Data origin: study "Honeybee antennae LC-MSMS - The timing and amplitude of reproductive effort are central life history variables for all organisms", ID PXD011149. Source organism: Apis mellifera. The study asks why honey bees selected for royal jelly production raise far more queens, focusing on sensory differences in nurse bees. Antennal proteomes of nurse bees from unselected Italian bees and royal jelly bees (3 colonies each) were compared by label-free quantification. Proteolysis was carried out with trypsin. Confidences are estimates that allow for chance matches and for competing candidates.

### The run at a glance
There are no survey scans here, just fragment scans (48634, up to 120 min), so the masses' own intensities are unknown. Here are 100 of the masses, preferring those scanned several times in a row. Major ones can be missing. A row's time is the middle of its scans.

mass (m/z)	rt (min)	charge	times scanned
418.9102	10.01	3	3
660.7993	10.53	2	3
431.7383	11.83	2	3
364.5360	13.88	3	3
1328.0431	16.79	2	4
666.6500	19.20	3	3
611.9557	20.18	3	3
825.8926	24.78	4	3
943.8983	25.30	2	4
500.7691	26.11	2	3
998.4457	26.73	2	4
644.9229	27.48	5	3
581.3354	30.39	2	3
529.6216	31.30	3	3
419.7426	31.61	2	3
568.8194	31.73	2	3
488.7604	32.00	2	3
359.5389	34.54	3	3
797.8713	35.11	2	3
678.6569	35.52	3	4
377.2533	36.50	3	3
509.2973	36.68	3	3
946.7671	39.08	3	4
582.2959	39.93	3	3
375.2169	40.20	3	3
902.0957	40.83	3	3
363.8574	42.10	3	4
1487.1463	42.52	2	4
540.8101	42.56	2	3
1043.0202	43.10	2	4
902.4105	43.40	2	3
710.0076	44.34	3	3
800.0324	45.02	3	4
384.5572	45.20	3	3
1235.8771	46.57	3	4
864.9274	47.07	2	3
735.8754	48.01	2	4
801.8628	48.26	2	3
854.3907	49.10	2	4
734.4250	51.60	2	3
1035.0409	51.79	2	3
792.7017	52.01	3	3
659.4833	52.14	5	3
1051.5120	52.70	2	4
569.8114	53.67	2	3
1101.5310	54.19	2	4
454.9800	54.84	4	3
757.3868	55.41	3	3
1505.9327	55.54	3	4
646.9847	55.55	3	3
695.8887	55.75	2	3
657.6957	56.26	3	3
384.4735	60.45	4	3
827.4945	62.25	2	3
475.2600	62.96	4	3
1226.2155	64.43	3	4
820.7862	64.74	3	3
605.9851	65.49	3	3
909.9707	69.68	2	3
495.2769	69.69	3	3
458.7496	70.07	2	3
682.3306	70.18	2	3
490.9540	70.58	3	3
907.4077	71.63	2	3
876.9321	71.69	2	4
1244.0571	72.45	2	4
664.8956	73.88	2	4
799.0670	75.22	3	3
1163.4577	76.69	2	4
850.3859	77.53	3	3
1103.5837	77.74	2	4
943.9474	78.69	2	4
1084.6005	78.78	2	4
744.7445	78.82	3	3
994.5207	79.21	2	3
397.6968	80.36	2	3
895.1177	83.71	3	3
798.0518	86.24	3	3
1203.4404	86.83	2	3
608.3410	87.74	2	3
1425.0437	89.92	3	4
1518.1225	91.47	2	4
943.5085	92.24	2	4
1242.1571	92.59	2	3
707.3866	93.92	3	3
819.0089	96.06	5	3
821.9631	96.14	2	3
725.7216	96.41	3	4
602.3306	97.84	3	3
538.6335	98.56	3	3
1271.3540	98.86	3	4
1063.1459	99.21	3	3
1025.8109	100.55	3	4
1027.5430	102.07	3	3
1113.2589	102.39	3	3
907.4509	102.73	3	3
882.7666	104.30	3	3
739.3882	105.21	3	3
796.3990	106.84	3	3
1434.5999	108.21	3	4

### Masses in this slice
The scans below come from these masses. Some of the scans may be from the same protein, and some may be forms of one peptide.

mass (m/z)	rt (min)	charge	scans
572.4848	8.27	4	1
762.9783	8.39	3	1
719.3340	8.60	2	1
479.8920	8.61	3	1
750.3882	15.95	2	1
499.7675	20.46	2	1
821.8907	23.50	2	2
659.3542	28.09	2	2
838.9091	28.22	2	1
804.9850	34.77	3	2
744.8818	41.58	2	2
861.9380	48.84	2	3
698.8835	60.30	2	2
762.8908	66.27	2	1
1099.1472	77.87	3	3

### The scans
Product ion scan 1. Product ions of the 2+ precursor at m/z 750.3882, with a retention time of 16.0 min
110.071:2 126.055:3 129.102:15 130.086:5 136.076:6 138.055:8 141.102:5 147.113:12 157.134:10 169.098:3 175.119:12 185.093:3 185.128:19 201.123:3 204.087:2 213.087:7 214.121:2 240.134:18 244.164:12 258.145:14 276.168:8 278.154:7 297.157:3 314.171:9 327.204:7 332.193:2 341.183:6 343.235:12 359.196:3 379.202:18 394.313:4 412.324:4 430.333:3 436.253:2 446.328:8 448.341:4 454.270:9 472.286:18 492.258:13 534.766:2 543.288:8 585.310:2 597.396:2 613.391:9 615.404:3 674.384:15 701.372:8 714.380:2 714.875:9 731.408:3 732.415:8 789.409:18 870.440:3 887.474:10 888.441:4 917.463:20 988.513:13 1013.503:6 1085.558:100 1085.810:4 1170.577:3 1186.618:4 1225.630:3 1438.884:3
Fragment assignments:
* 175.119 = y1
* 276.168 = y2
* 472.286 = y4
* 674.384 = y6
* 789.409 = y7
* 917.463 = y8
* 988.513 = y9
* 1085.558 = y10
* 543.288 = y10²⁺
* 1186.618 = y11
* 185.128 = b2
* 314.171 = b3
* 454.270 = y4-H2O
* 534.766 = y10-NH3²⁺
* 157.134 = a2
* 141.102 = int. PA-CO
* 169.098 = int. PA
* 201.123 = int. VT
* 297.157 = int. PAQ
ID: LAETPAQDTTPVTR
ID confidence: 99%
Other contenders: nothing close

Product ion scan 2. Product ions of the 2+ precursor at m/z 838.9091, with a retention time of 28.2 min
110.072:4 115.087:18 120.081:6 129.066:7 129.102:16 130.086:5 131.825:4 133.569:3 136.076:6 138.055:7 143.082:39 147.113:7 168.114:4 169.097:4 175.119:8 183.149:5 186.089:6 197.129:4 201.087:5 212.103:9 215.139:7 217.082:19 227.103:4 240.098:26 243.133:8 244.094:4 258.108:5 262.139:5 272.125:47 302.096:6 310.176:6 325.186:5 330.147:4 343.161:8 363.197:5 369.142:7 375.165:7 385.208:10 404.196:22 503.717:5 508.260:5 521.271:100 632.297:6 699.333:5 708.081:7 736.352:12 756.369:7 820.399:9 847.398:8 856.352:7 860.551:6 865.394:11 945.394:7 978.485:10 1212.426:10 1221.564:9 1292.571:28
Fragment assignments:
* 147.113 = y1
* 310.176 = y2
* 521.271 = y4
* 736.352 = y6
* 865.394 = y7
* 978.485 = y8
* 1221.564 = y10
* 143.082 = b2
* 272.125 = b3
* 385.208 = b4
* 699.333 = b7
* 129.102 = y1-H2O
* 130.086 = y1-NH3
* 632.297 = y5-NH3
* 847.398 = y7-H2O
* 115.087 = a2
* 186.089 = int. AN
* 201.087 = int. AE
* 212.103 = int. PN
* 215.139 = int. EI-CO
* 217.082 = int. ES
* 243.133 = int. EI
* 244.094 = int. NE
* 375.165 = int. PNY
* 136.076 = imm Y
ID: AAEIANEIESQPNYK
ID confidence: 99%
Other contenders: nothing close

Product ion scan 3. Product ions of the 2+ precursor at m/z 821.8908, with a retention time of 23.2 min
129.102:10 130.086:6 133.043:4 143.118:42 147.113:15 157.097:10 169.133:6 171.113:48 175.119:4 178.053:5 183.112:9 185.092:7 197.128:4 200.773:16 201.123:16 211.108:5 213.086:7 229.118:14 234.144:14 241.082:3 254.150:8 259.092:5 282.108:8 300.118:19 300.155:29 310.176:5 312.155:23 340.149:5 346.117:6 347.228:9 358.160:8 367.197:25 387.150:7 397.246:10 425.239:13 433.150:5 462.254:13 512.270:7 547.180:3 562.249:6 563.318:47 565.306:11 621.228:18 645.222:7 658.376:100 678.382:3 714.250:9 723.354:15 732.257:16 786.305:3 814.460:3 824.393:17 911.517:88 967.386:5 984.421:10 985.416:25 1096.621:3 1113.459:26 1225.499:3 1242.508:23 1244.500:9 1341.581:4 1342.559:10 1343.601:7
Fragment assignments:
* 147.113 = y1
* 234.144 = y2
* 347.228 = y3
* 462.254 = y4
* 658.376 = y6
* 814.460 = y8
* 911.517 = y9
* 185.092 = b2
* 300.118 = b3
* 387.150 = b4
* 547.180 = b5
* 732.257 = b7
* 129.102 = y1-H2O
* 130.086 = y1-NH3
* 282.108 = b3-H2O
* 714.250 = b7-H2O
* 967.386 = b10-H2O
* 157.097 = a2
* 254.150 = int. PGV
* 312.155 = int. PVD
* 346.117 = int. C[Carbamidomethyl]GQ
* 425.239 = int. PVDI
* 433.150 = int. SC[Carbamidomethyl]GQ
* 512.270 = int. PVDIS
* 133.043 = imm C(cam)
ID: SPDSC[Carbamidomethyl]GQPGVPVDISK
ID confidence: 99%
Other contenders: nothing close
Further peaks fit a co-eluting peptide: AVEVEEC[Carbamidomethyl]TC[Carbamidomethyl]PVGYK (2+, m/z 820.87): b2 171.113, b3 300.155, y2 310.176, y3 367.197, y5 563.318, y7 824.393, y8 984.421, y10 1242.508, y11 1341.581

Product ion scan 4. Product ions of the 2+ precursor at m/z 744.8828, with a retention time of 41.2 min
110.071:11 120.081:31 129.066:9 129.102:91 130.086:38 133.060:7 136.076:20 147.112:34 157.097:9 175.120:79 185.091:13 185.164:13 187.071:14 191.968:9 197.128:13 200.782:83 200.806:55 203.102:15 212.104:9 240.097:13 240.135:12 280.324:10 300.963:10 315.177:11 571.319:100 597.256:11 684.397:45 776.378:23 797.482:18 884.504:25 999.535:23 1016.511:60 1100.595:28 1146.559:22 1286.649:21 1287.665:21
Fragment assignments:
* 175.120 = y1
* 571.319 = y5
* 684.397 = y6
* 797.482 = y7
* 884.504 = y8
* 999.535 = y9
* 1100.595 = y10
* 1286.649 = y12
* 203.102 = b2
* 185.091 = b2-H2O
ID: TTGETDSLIPAIDR
ID confidence: 99%
Other contenders: nothing close

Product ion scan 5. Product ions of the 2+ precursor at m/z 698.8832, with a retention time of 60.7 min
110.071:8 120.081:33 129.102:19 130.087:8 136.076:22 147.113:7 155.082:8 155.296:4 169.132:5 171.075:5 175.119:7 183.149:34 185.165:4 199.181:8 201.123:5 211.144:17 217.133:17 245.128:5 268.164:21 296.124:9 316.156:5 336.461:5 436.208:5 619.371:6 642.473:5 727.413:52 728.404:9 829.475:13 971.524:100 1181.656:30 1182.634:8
Fragment assignments:
* 175.119 = y1
* 727.413 = y7
* 971.524 = y9
* 1181.656 = y11
* 296.124 = b3-NH3
* 155.082 = int. PG
* 183.149 = int. PL-CO
* 211.144 = int. PL
* 217.133 = int. PF-CO
* 245.128 = int. PF
* 268.164 = int. PGI
* 120.081 = imm F
ID: QSPLPFPGIEGVR
ID confidence: 90%
Other contenders: nothing close

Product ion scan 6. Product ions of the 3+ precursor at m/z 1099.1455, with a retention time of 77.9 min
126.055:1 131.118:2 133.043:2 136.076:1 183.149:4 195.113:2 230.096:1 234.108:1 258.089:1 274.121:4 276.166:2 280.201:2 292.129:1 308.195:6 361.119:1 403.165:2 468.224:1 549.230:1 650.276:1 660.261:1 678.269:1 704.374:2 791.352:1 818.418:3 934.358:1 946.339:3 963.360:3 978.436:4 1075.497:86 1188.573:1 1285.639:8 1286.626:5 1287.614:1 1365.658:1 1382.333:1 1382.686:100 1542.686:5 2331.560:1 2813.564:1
Fragment assignments:
* 276.166 = y2
* 704.374 = y5
* 818.418 = y6
* 978.436 = y7
* 1075.497 = y8
* 1188.573 = y9
* 1285.639 = y10
* 1382.686 = y11
* 274.121 = b2
* 403.165 = b3
* 963.360 = b8
* 1365.658 = y11-NH3
* 946.339 = b8-NH3
* 195.113 = int. PP
* 230.096 = int. C[Carbamidomethyl]P-CO
* 258.089 = int. C[Carbamidomethyl]P
* 308.195 = int. PPI
* 361.119 = int. C[Carbamidomethyl]EA
* 468.224 = int. LC[Carbamidomethyl]PP
* 549.230 = int. PYSNS
* 678.269 = int. PYSNSE
* 133.043 = imm C(cam)
* 136.076 = imm Y
ID: LC[Carbamidomethyl]EATC[Carbamidomethyl]NNPYSNSELC[Carbamidomethyl]PPIPC[Carbamidomethyl]NWEITR
ID confidence: 90%
Other contenders: nothing close

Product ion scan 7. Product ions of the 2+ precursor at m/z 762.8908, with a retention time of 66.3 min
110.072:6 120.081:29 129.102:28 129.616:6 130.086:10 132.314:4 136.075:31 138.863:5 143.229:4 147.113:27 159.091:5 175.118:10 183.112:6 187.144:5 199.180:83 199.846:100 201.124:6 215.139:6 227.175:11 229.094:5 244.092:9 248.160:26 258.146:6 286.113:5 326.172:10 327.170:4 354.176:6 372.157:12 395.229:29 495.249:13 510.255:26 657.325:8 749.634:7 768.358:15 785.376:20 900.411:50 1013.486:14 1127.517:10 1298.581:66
Fragment assignments:
* 147.113 = y1
* 248.160 = y2
* 395.229 = y3
* 510.255 = y4
* 657.325 = y5
* 785.376 = y6
* 900.411 = y7
* 1013.486 = y8
* 1127.517 = y9
* 1298.581 = y11
* 227.175 = b2
* 129.102 = y1-H2O
* 130.086 = y1-NH3
* 768.358 = y6-NH3
* 495.249 = b5-NH3
* 199.180 = a2
* 229.094 = int. NN
* 244.092 = int. DQ
* 286.113 = int. GNN
* 120.081 = imm F
ID: LLGNNLDQFDFTK
ID confidence: 99%
Other contenders: nothing close

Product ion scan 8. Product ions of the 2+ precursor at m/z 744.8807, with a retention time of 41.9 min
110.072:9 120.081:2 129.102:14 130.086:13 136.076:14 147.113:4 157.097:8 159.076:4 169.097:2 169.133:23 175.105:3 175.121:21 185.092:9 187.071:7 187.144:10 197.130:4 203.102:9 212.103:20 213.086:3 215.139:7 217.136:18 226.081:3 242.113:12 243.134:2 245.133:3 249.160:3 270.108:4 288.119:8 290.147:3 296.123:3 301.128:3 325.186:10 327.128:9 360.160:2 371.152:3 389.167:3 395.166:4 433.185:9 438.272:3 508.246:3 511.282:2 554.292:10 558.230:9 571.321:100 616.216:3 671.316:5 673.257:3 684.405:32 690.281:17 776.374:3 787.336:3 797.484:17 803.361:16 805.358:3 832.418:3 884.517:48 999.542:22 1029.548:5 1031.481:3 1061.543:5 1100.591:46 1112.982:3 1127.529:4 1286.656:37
The same precursor as scan 4. Recurring here: that scan's y1, y5, y6, y7, y8, y9, y10 and y12.
Fragment assignments:
* 175.121 = y1
* 290.147 = y2
* 571.321 = y5
* 684.405 = y6
* 797.484 = y7
* 884.517 = y8
* 999.542 = y9
* 1100.591 = y10
* 1286.656 = y12
* 203.102 = b2
* 389.167 = b4
* 805.358 = b8
* 554.292 = y5-NH3
* 185.092 = b2-H2O
* 242.113 = b3-H2O
* 371.152 = b4-H2O
* 787.336 = b8-H2O
* 175.105 = a2
* 159.076 = int. TG
* 169.097 = int. PA
* 187.071 = int. GE
* 270.108 = int. TGE-H2O
* 288.119 = int. TGE
ID: TTGETDSLIPAIDR
ID confidence: 99%
Other contenders: nothing close

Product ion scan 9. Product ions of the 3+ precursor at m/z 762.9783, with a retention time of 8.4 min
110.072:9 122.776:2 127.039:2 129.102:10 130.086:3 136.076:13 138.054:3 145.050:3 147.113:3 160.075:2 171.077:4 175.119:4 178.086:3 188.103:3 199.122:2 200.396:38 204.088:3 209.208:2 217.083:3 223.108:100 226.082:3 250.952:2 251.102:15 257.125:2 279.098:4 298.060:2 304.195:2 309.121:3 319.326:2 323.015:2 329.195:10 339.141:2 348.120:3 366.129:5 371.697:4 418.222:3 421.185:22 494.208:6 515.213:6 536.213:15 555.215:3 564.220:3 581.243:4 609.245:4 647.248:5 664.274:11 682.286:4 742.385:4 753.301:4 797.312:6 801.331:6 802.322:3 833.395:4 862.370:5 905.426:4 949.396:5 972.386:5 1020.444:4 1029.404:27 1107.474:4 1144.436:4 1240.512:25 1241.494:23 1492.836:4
Fragment assignments:
* 147.113 = y1
* 421.185 = y4
* 536.213 = y5
* 664.274 = y6
* 801.331 = y7
* 972.386 = y10
* 1029.404 = y11
* 515.213 = y11²⁺
* 1240.512 = y13
* 251.102 = b2
* 366.129 = b3
* 129.102 = y1-H2O
* 130.086 = y1-NH3
* 647.248 = y6-NH3
* 348.120 = b3-H2O
* 564.220 = b11-NH3²⁺
* 1241.494 = b12-NH3
* 223.108 = a2
* 217.083 = int. DT
* 279.098 = int. YD
* 339.141 = int. SGGH
* 110.072 = imm H
* 136.076 = imm Y
ID: SYDTSGGHNQPNGGGGHQDGGC[Carbamidomethyl]K
ID confidence: 90%
Other contenders: nothing close

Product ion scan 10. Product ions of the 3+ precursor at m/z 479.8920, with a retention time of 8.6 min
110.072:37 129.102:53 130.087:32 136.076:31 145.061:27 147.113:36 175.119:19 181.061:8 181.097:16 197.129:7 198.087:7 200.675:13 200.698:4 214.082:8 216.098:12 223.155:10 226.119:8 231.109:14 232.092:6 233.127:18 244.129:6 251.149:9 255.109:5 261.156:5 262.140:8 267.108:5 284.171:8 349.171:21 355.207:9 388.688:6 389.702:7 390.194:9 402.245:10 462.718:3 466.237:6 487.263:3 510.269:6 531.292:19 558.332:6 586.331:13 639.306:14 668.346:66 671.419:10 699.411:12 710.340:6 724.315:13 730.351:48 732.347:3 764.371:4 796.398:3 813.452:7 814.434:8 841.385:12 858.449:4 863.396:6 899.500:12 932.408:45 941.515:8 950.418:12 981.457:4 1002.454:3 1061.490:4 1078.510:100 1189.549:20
Fragment assignments:
* 147.113 = y1
* 262.140 = y2
* 349.171 = y3
* 724.315 = y6
* 981.457 = y8
* 1078.510 = y9
* 145.061 = b2
* 232.092 = b3
* 129.102 = y1-H2O
* 130.087 = y1-NH3
* 244.129 = y2-H2O
* 863.396 = y7-NH3
* 1061.490 = y9-NH3
* 1189.549 = y10-NH3
* 214.082 = b3-H2O
* 355.207 = int. PTR
* 730.351 = int. PTRPYD
* 136.076 = imm Y
ID: SGSQPTRPYDSDK
ID confidence: 99%
Other contenders: nothing close

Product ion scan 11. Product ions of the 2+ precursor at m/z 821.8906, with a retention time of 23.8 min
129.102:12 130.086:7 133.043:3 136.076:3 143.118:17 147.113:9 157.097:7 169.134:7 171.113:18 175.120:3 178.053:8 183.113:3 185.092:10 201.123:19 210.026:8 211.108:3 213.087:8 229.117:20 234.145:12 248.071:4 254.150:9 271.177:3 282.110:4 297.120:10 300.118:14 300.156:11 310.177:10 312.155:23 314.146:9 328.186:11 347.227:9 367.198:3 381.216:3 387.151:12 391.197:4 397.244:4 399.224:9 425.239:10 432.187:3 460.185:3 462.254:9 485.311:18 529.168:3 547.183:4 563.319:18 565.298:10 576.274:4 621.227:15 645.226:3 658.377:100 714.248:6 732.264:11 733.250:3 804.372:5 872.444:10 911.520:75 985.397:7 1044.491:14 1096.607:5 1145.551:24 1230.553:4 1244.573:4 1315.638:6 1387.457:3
Same precursor as scan 3. The peaks in common include that scan's b5, b7, y1, y2, y3, y4, y6 and y9.
Fragment assignments:
* 147.113 = y1
* 234.145 = y2
* 347.227 = y3
* 462.254 = y4
* 658.377 = y6
* 911.520 = y9
* 1096.607 = y11
* 185.092 = b2
* 300.118 = b3
* 387.151 = b4
* 547.183 = b5
* 732.264 = b7
* 985.397 = b10
* 129.102 = y1-H2O
* 130.086 = y1-NH3
* 399.224 = y8-NH3²⁺
* 282.110 = b3-H2O
* 529.168 = b5-H2O
* 714.248 = b7-H2O
* 157.097 = a2
* 183.113 = int. IS-H2O
* 201.123 = int. IS
* 213.087 = int. PD
* 248.071 = int. SC[Carbamidomethyl]
* 254.150 = int. PGV
* 312.155 = int. PVD
* 425.239 = int. PVDI
* 565.298 = int. PGVPVD
* 645.226 = int. PDSC[Carbamidomethyl]GQ
* 133.043 = imm C(cam)
ID: SPDSC[Carbamidomethyl]GQPGVPVDISK
ID confidence: 99%
Other contenders: nothing close
Further peaks fit a co-eluting peptide: EVVAVTGDGTNDGPALK (2+, m/z 821.92): b2 229.117, b3 328.186, y5 485.311, y9 872.444, y11 1044.491, y12 1145.551

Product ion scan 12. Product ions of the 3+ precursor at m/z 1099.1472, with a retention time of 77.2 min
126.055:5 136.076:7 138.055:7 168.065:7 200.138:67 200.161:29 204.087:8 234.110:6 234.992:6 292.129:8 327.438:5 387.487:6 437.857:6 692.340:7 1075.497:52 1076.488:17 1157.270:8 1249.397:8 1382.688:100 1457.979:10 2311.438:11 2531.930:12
Fragment assignments:
* 1075.497 = y8
* 1382.688 = y11
* 136.076 = imm Y
ID: LC[Carbamidomethyl]EATC[Carbamidomethyl]NNPYSNSELC[Carbamidomethyl]PPIPC[Carbamidomethyl]NWEITR
ID confidence: 60%
Other contenders: nothing close

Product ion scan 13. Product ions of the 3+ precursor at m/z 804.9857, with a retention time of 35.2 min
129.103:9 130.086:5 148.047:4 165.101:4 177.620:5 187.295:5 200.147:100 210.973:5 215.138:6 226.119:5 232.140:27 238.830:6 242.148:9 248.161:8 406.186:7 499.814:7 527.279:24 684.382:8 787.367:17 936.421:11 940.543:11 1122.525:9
Fragment assignments: nothing assigned
ID: no confident match

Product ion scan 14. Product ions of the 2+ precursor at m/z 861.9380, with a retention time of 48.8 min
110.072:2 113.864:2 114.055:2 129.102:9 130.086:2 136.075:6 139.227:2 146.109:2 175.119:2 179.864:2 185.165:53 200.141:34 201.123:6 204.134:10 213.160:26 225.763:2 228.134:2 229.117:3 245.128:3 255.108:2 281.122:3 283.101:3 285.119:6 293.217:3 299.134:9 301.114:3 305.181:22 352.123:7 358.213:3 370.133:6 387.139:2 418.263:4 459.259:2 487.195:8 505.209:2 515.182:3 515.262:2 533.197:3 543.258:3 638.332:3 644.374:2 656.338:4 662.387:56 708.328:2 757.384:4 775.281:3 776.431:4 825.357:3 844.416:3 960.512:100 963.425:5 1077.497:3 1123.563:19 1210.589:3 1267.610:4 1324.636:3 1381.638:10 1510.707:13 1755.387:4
Fragment assignments:
* 204.134 = y2
* 305.181 = y3
* 418.263 = y4
* 662.387 = y6
* 776.431 = y7
* 960.512 = y9
* 1123.563 = y10
* 1210.589 = y11
* 1267.610 = y12
* 1324.636 = y13
* 1510.707 = y15
* 213.160 = b2
* 129.102 = y1-H2O
* 130.086 = y1-NH3
* 644.374 = y6-H2O
* 185.165 = a2
* 201.123 = int. VE-CO
* 229.117 = int. VE
* 245.128 = int. PF
* 281.122 = int. PSN-H2O
* 299.134 = int. PSN
* 301.114 = int. EGGG
* 358.213 = int. PFL
* 459.259 = int. PFLT
* 543.258 = int. PSNPF
* 656.338 = int. PSNPFL
* 136.075 = imm Y
ID: IVEGGGSYPSNPFLTGK
ID confidence: 99%
Other contenders: nothing close

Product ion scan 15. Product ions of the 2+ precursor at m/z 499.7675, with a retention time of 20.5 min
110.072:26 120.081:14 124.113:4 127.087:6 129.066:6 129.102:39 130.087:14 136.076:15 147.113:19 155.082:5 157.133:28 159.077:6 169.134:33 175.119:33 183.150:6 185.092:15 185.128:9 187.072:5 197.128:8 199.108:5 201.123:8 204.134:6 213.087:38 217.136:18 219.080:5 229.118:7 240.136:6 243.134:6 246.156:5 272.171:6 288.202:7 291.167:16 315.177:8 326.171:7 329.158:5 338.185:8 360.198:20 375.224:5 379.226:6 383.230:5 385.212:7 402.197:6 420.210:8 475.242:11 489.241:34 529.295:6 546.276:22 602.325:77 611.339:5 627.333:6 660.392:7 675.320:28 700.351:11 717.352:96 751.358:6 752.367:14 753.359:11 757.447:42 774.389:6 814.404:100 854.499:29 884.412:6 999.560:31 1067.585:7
Fragment assignments:
* 175.119 = y1
* 360.198 = y3
* 489.241 = y4
* 602.325 = y5
* 717.352 = y6
* 814.404 = y7
* 185.128 = b2
* 157.133 = a2
* 326.171 = int. LPD
ID: ALPDIEQGR
ID confidence: 99%
Other contenders: nothing close
Further peaks fit a co-eluting peptide: SGPPTALLDK (2+, m/z 499.78): y1 147.113, y3 375.224, y6 660.392, y7 757.447, y8 854.499

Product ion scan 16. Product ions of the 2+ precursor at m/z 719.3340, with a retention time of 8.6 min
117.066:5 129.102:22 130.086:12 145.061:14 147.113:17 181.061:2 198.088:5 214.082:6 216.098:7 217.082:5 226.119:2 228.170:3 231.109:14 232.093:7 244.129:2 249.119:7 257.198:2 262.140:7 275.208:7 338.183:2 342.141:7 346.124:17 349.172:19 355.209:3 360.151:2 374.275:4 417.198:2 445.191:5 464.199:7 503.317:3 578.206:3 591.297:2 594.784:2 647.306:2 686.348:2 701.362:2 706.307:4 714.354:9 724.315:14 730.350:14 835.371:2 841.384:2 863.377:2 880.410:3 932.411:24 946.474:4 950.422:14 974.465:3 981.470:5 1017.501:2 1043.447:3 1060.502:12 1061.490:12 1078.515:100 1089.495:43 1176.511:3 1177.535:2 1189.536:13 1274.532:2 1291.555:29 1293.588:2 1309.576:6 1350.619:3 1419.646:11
The same neutral mass as scan 10, in a different charge state and at about the same time. Recurring here: scan 10's b2, b3, y1, y2, y3, y6, y8 and y9.
Fragment assignments:
* 147.113 = y1
* 262.140 = y2
* 349.172 = y3
* 464.199 = y4
* 724.315 = y6
* 880.410 = y7
* 981.470 = y8
* 1078.515 = y9
* 647.306 = y11²⁺
* 1350.619 = y12
* 145.061 = b2
* 232.093 = b3
* 360.151 = b4
* 714.354 = b7
* 974.465 = b9
* 1089.495 = b10
* 1291.555 = b12
* 129.102 = y1-H2O
* 130.086 = y1-NH3
* 244.129 = y2-H2O
* 706.307 = y6-H2O
* 1060.502 = y9-H2O
* 1061.490 = y9-NH3
* 1189.536 = y10-NH3
* 594.784 = y10-H2O²⁺
* 214.082 = b3-H2O
* 342.141 = b4-H2O
* 1274.532 = b12-NH3
* 117.066 = a2
* 946.474 = a9
* 198.088 = int. SQ-H2O
* 216.098 = int. SQ
* 226.119 = int. QP
* 355.209 = int. PTR
* 578.206 = int. PYDSD
* 730.350 = int. PTRPYD
ID: SGSQPTRPYDSDK
ID confidence: 99%
Other contenders: nothing close

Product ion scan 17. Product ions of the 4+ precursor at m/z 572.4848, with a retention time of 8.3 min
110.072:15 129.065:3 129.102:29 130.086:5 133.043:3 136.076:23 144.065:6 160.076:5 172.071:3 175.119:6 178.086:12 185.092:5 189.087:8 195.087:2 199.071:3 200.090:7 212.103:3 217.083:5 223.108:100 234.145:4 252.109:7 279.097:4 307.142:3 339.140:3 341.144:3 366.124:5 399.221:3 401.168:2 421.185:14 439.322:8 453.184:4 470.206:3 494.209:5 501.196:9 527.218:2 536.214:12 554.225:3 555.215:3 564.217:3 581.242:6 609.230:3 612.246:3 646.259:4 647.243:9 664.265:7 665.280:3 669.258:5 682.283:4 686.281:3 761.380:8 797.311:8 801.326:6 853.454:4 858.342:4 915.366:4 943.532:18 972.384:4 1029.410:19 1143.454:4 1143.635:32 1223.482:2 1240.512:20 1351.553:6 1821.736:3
Same neutral mass as scan 9, at another charge and at about the same time. The peaks in common include scan 9's b3, y4, y5, y6, y7, y10, y11 and y13.
Fragment assignments:
* 307.142 = y2
* 421.185 = y4
* 536.214 = y5
* 664.265 = y6
* 801.326 = y7
* 401.168 = y7²⁺
* 858.342 = y8
* 915.366 = y9
* 972.384 = y10
* 1029.410 = y11
* 1143.454 = y12
* 1240.512 = y13
* 366.124 = b3
* 129.102 = y1-H2O
* 130.086 = y1-NH3
* 646.259 = y6-H2O
* 647.243 = y6-NH3
* 1223.482 = y13-NH3
* 612.246 = y13-NH3²⁺
* 1351.553 = y14-NH3
* 564.217 = b11-NH3²⁺
* 223.108 = a2
* 172.071 = int. NG
* 189.087 = int. TS
* 195.087 = int. GH
* 199.071 = int. DT-H2O
* 212.103 = int. PN
* 217.083 = int. DT
* 252.109 = int. HN
* 279.097 = int. YD
* 339.140 = int. SGGH
* 110.072 = imm H
* 133.043 = imm C(cam)
* 136.076 = imm Y
ID: SYDTSGGHNQPNGGGGHQDGGC[Carbamidomethyl]K
ID confidence: 99%
Other contenders: nothing close

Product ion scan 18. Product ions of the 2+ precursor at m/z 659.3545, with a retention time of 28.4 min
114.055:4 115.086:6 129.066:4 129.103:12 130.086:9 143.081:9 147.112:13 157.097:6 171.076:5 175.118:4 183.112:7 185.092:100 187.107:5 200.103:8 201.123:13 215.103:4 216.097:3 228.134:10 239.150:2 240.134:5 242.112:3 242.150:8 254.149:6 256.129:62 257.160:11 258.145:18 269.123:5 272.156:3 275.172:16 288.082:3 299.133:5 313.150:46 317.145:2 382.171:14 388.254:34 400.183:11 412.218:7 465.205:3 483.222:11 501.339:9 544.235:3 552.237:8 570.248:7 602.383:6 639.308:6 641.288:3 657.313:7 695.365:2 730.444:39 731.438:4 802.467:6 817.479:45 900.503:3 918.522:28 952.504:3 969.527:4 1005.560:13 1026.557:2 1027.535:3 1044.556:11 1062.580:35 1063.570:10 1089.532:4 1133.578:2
Fragment assignments:
* 147.112 = y1
* 275.172 = y2
* 388.254 = y3
* 501.339 = y4
* 602.383 = y5
* 730.444 = y7
* 817.479 = y8
* 918.522 = y9
* 1005.560 = y10
* 1062.580 = y11
* 114.055 = b1
* 185.092 = b2
* 256.129 = b3
* 313.150 = b4
* 400.183 = b5
* 129.103 = y1-H2O
* 130.086 = y1-NH3
* 257.160 = y2-H2O
* 258.145 = y2-NH3
* 1044.556 = y11-H2O
* 382.171 = b5-H2O
* 483.222 = b6-H2O
* 570.248 = b7-H2O
* 641.288 = b8-H2O
* 157.097 = a2
* 228.134 = a3
* 115.086 = int. AA-CO
* 129.066 = int. AG
* 143.081 = int. AA
* 200.103 = int. AAG
* 216.097 = int. AGS
* 242.150 = int. LQ
* 317.145 = int. AGST
ID: [Acetyl]-AAAGSTSAGTILQK
ID confidence: 99%
Other contenders: nothing close

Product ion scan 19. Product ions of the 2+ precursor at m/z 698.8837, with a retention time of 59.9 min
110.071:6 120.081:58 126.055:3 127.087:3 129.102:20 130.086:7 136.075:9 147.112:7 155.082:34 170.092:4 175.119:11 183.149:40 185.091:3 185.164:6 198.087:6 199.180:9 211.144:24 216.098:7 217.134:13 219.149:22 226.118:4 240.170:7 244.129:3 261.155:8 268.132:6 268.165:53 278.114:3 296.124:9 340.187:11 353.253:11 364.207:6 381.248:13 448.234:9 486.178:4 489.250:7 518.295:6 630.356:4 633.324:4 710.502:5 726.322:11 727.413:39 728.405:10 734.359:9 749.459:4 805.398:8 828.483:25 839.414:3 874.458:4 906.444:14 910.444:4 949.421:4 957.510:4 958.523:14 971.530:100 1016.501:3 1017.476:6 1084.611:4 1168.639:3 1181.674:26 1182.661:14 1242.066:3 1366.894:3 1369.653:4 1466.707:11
The same precursor as scan 5. Shared peaks include that scan's y1, y7, y9 and y11.
Fragment assignments:
* 175.119 = y1
* 630.356 = y6
* 727.413 = y7
* 364.207 = y7²⁺
* 971.530 = y9
* 1084.611 = y10
* 1181.674 = y11
* 216.098 = b2
* 198.087 = b2-H2O
* 296.124 = b3-NH3
* 268.165 = int. PGI
* 120.081 = imm F
ID: QSPLPFPGIEGVR
ID confidence: 99%
Other contenders: nothing close

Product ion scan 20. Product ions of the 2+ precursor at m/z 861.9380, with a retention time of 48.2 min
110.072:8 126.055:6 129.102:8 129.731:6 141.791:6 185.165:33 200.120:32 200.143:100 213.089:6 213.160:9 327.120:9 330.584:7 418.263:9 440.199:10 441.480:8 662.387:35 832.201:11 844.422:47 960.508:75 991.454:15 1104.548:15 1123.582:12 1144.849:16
Same precursor as scan 14. Recurring here: that scan's b2, y4, y6, y9 and y10.
Fragment assignments:
* 418.263 = y4
* 662.387 = y6
* 960.508 = y9
* 1123.582 = y10
* 213.160 = b2
* 129.102 = y1-H2O
* 185.165 = a2
ID: IVEGGGSYPSNPFLTGK
ID confidence: 90%
Other contenders: nothing close

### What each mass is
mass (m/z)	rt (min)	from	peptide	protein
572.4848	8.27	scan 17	SYDTSGGHNQPNGGGGHQDGGC[Carbamidomethyl]K	Collagen alpha-1(I) chain (A0A7M7R8S8)
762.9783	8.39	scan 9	SYDTSGGHNQPNGGGGHQDGGC[Carbamidomethyl]K	Collagen alpha-1(I) chain (A0A7M7R8S8)
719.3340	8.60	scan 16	SGSQPTRPYDSDK	Collagen alpha-1(I) chain (A0A7M7R8S8)
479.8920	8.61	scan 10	SGSQPTRPYDSDK	Collagen alpha-1(I) chain (A0A7M7R8S8)
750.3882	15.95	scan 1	LAETPAQDTTPVTR	Ataxin-2-like protein isoform X1 (A0A7M7IDZ7)
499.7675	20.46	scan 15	ALPDIEQGR	Collagen alpha-1(I) chain (A0A7M7R8S8)
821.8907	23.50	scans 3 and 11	SPDSC[Carbamidomethyl]GQPGVPVDISK	Collagen alpha-1(I) chain (A0A7M7R8S8)
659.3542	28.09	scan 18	[Acetyl]-AAAGSTSAGTILQK	Uncharacterized protein LOC552534 (A0A7M7RB05)
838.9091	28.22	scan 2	AAEIANEIESQPNYK	Ataxin-2-like protein isoform X1 (A0A7M7IDZ7)
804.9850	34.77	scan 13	unlabelled	-
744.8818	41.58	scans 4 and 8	TTGETDSLIPAIDR	Collagen alpha-1(I) chain (A0A7M7R8S8)
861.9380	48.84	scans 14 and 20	IVEGGGSYPSNPFLTGK	Collagen alpha-1(I) chain (A0A7M7R8S8)
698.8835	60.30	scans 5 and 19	QSPLPFPGIEGVR	Collagen alpha-1(I) chain (A0A7M7R8S8)
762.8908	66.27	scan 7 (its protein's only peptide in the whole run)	LLGNNLDQFDFTK	Dipeptidase (A0A7M7GQB8) (rests on one peptide)
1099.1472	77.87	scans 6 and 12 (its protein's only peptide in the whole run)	LC[Carbamidomethyl]EATC[Carbamidomethyl]NNPYSNSELC[Carbamidomethyl]PPIPC[Carbamidomethyl]NWEITR	Mucin-6 (A0A7M7IJH7) (rests on one peptide)

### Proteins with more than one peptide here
- Scans 1 and 2: 2 peptides of Ataxin-2-like protein isoform X1 (LOC409151, A0A7M7IDZ7). These scans cover residues 207-221 and 472-485 of its 861 residues.
- Scans 3, 4, 5, 8, 9, 10, 11, 14, 15, 16, 17, 19 and 20: 7 peptides of Collagen alpha-1(I) chain (LOC552446, A0A7M7R8S8). These scans cover residues 62-84, 251-263, 290-311, 744-759, 830-846 and 934-947 of its 1071 residues.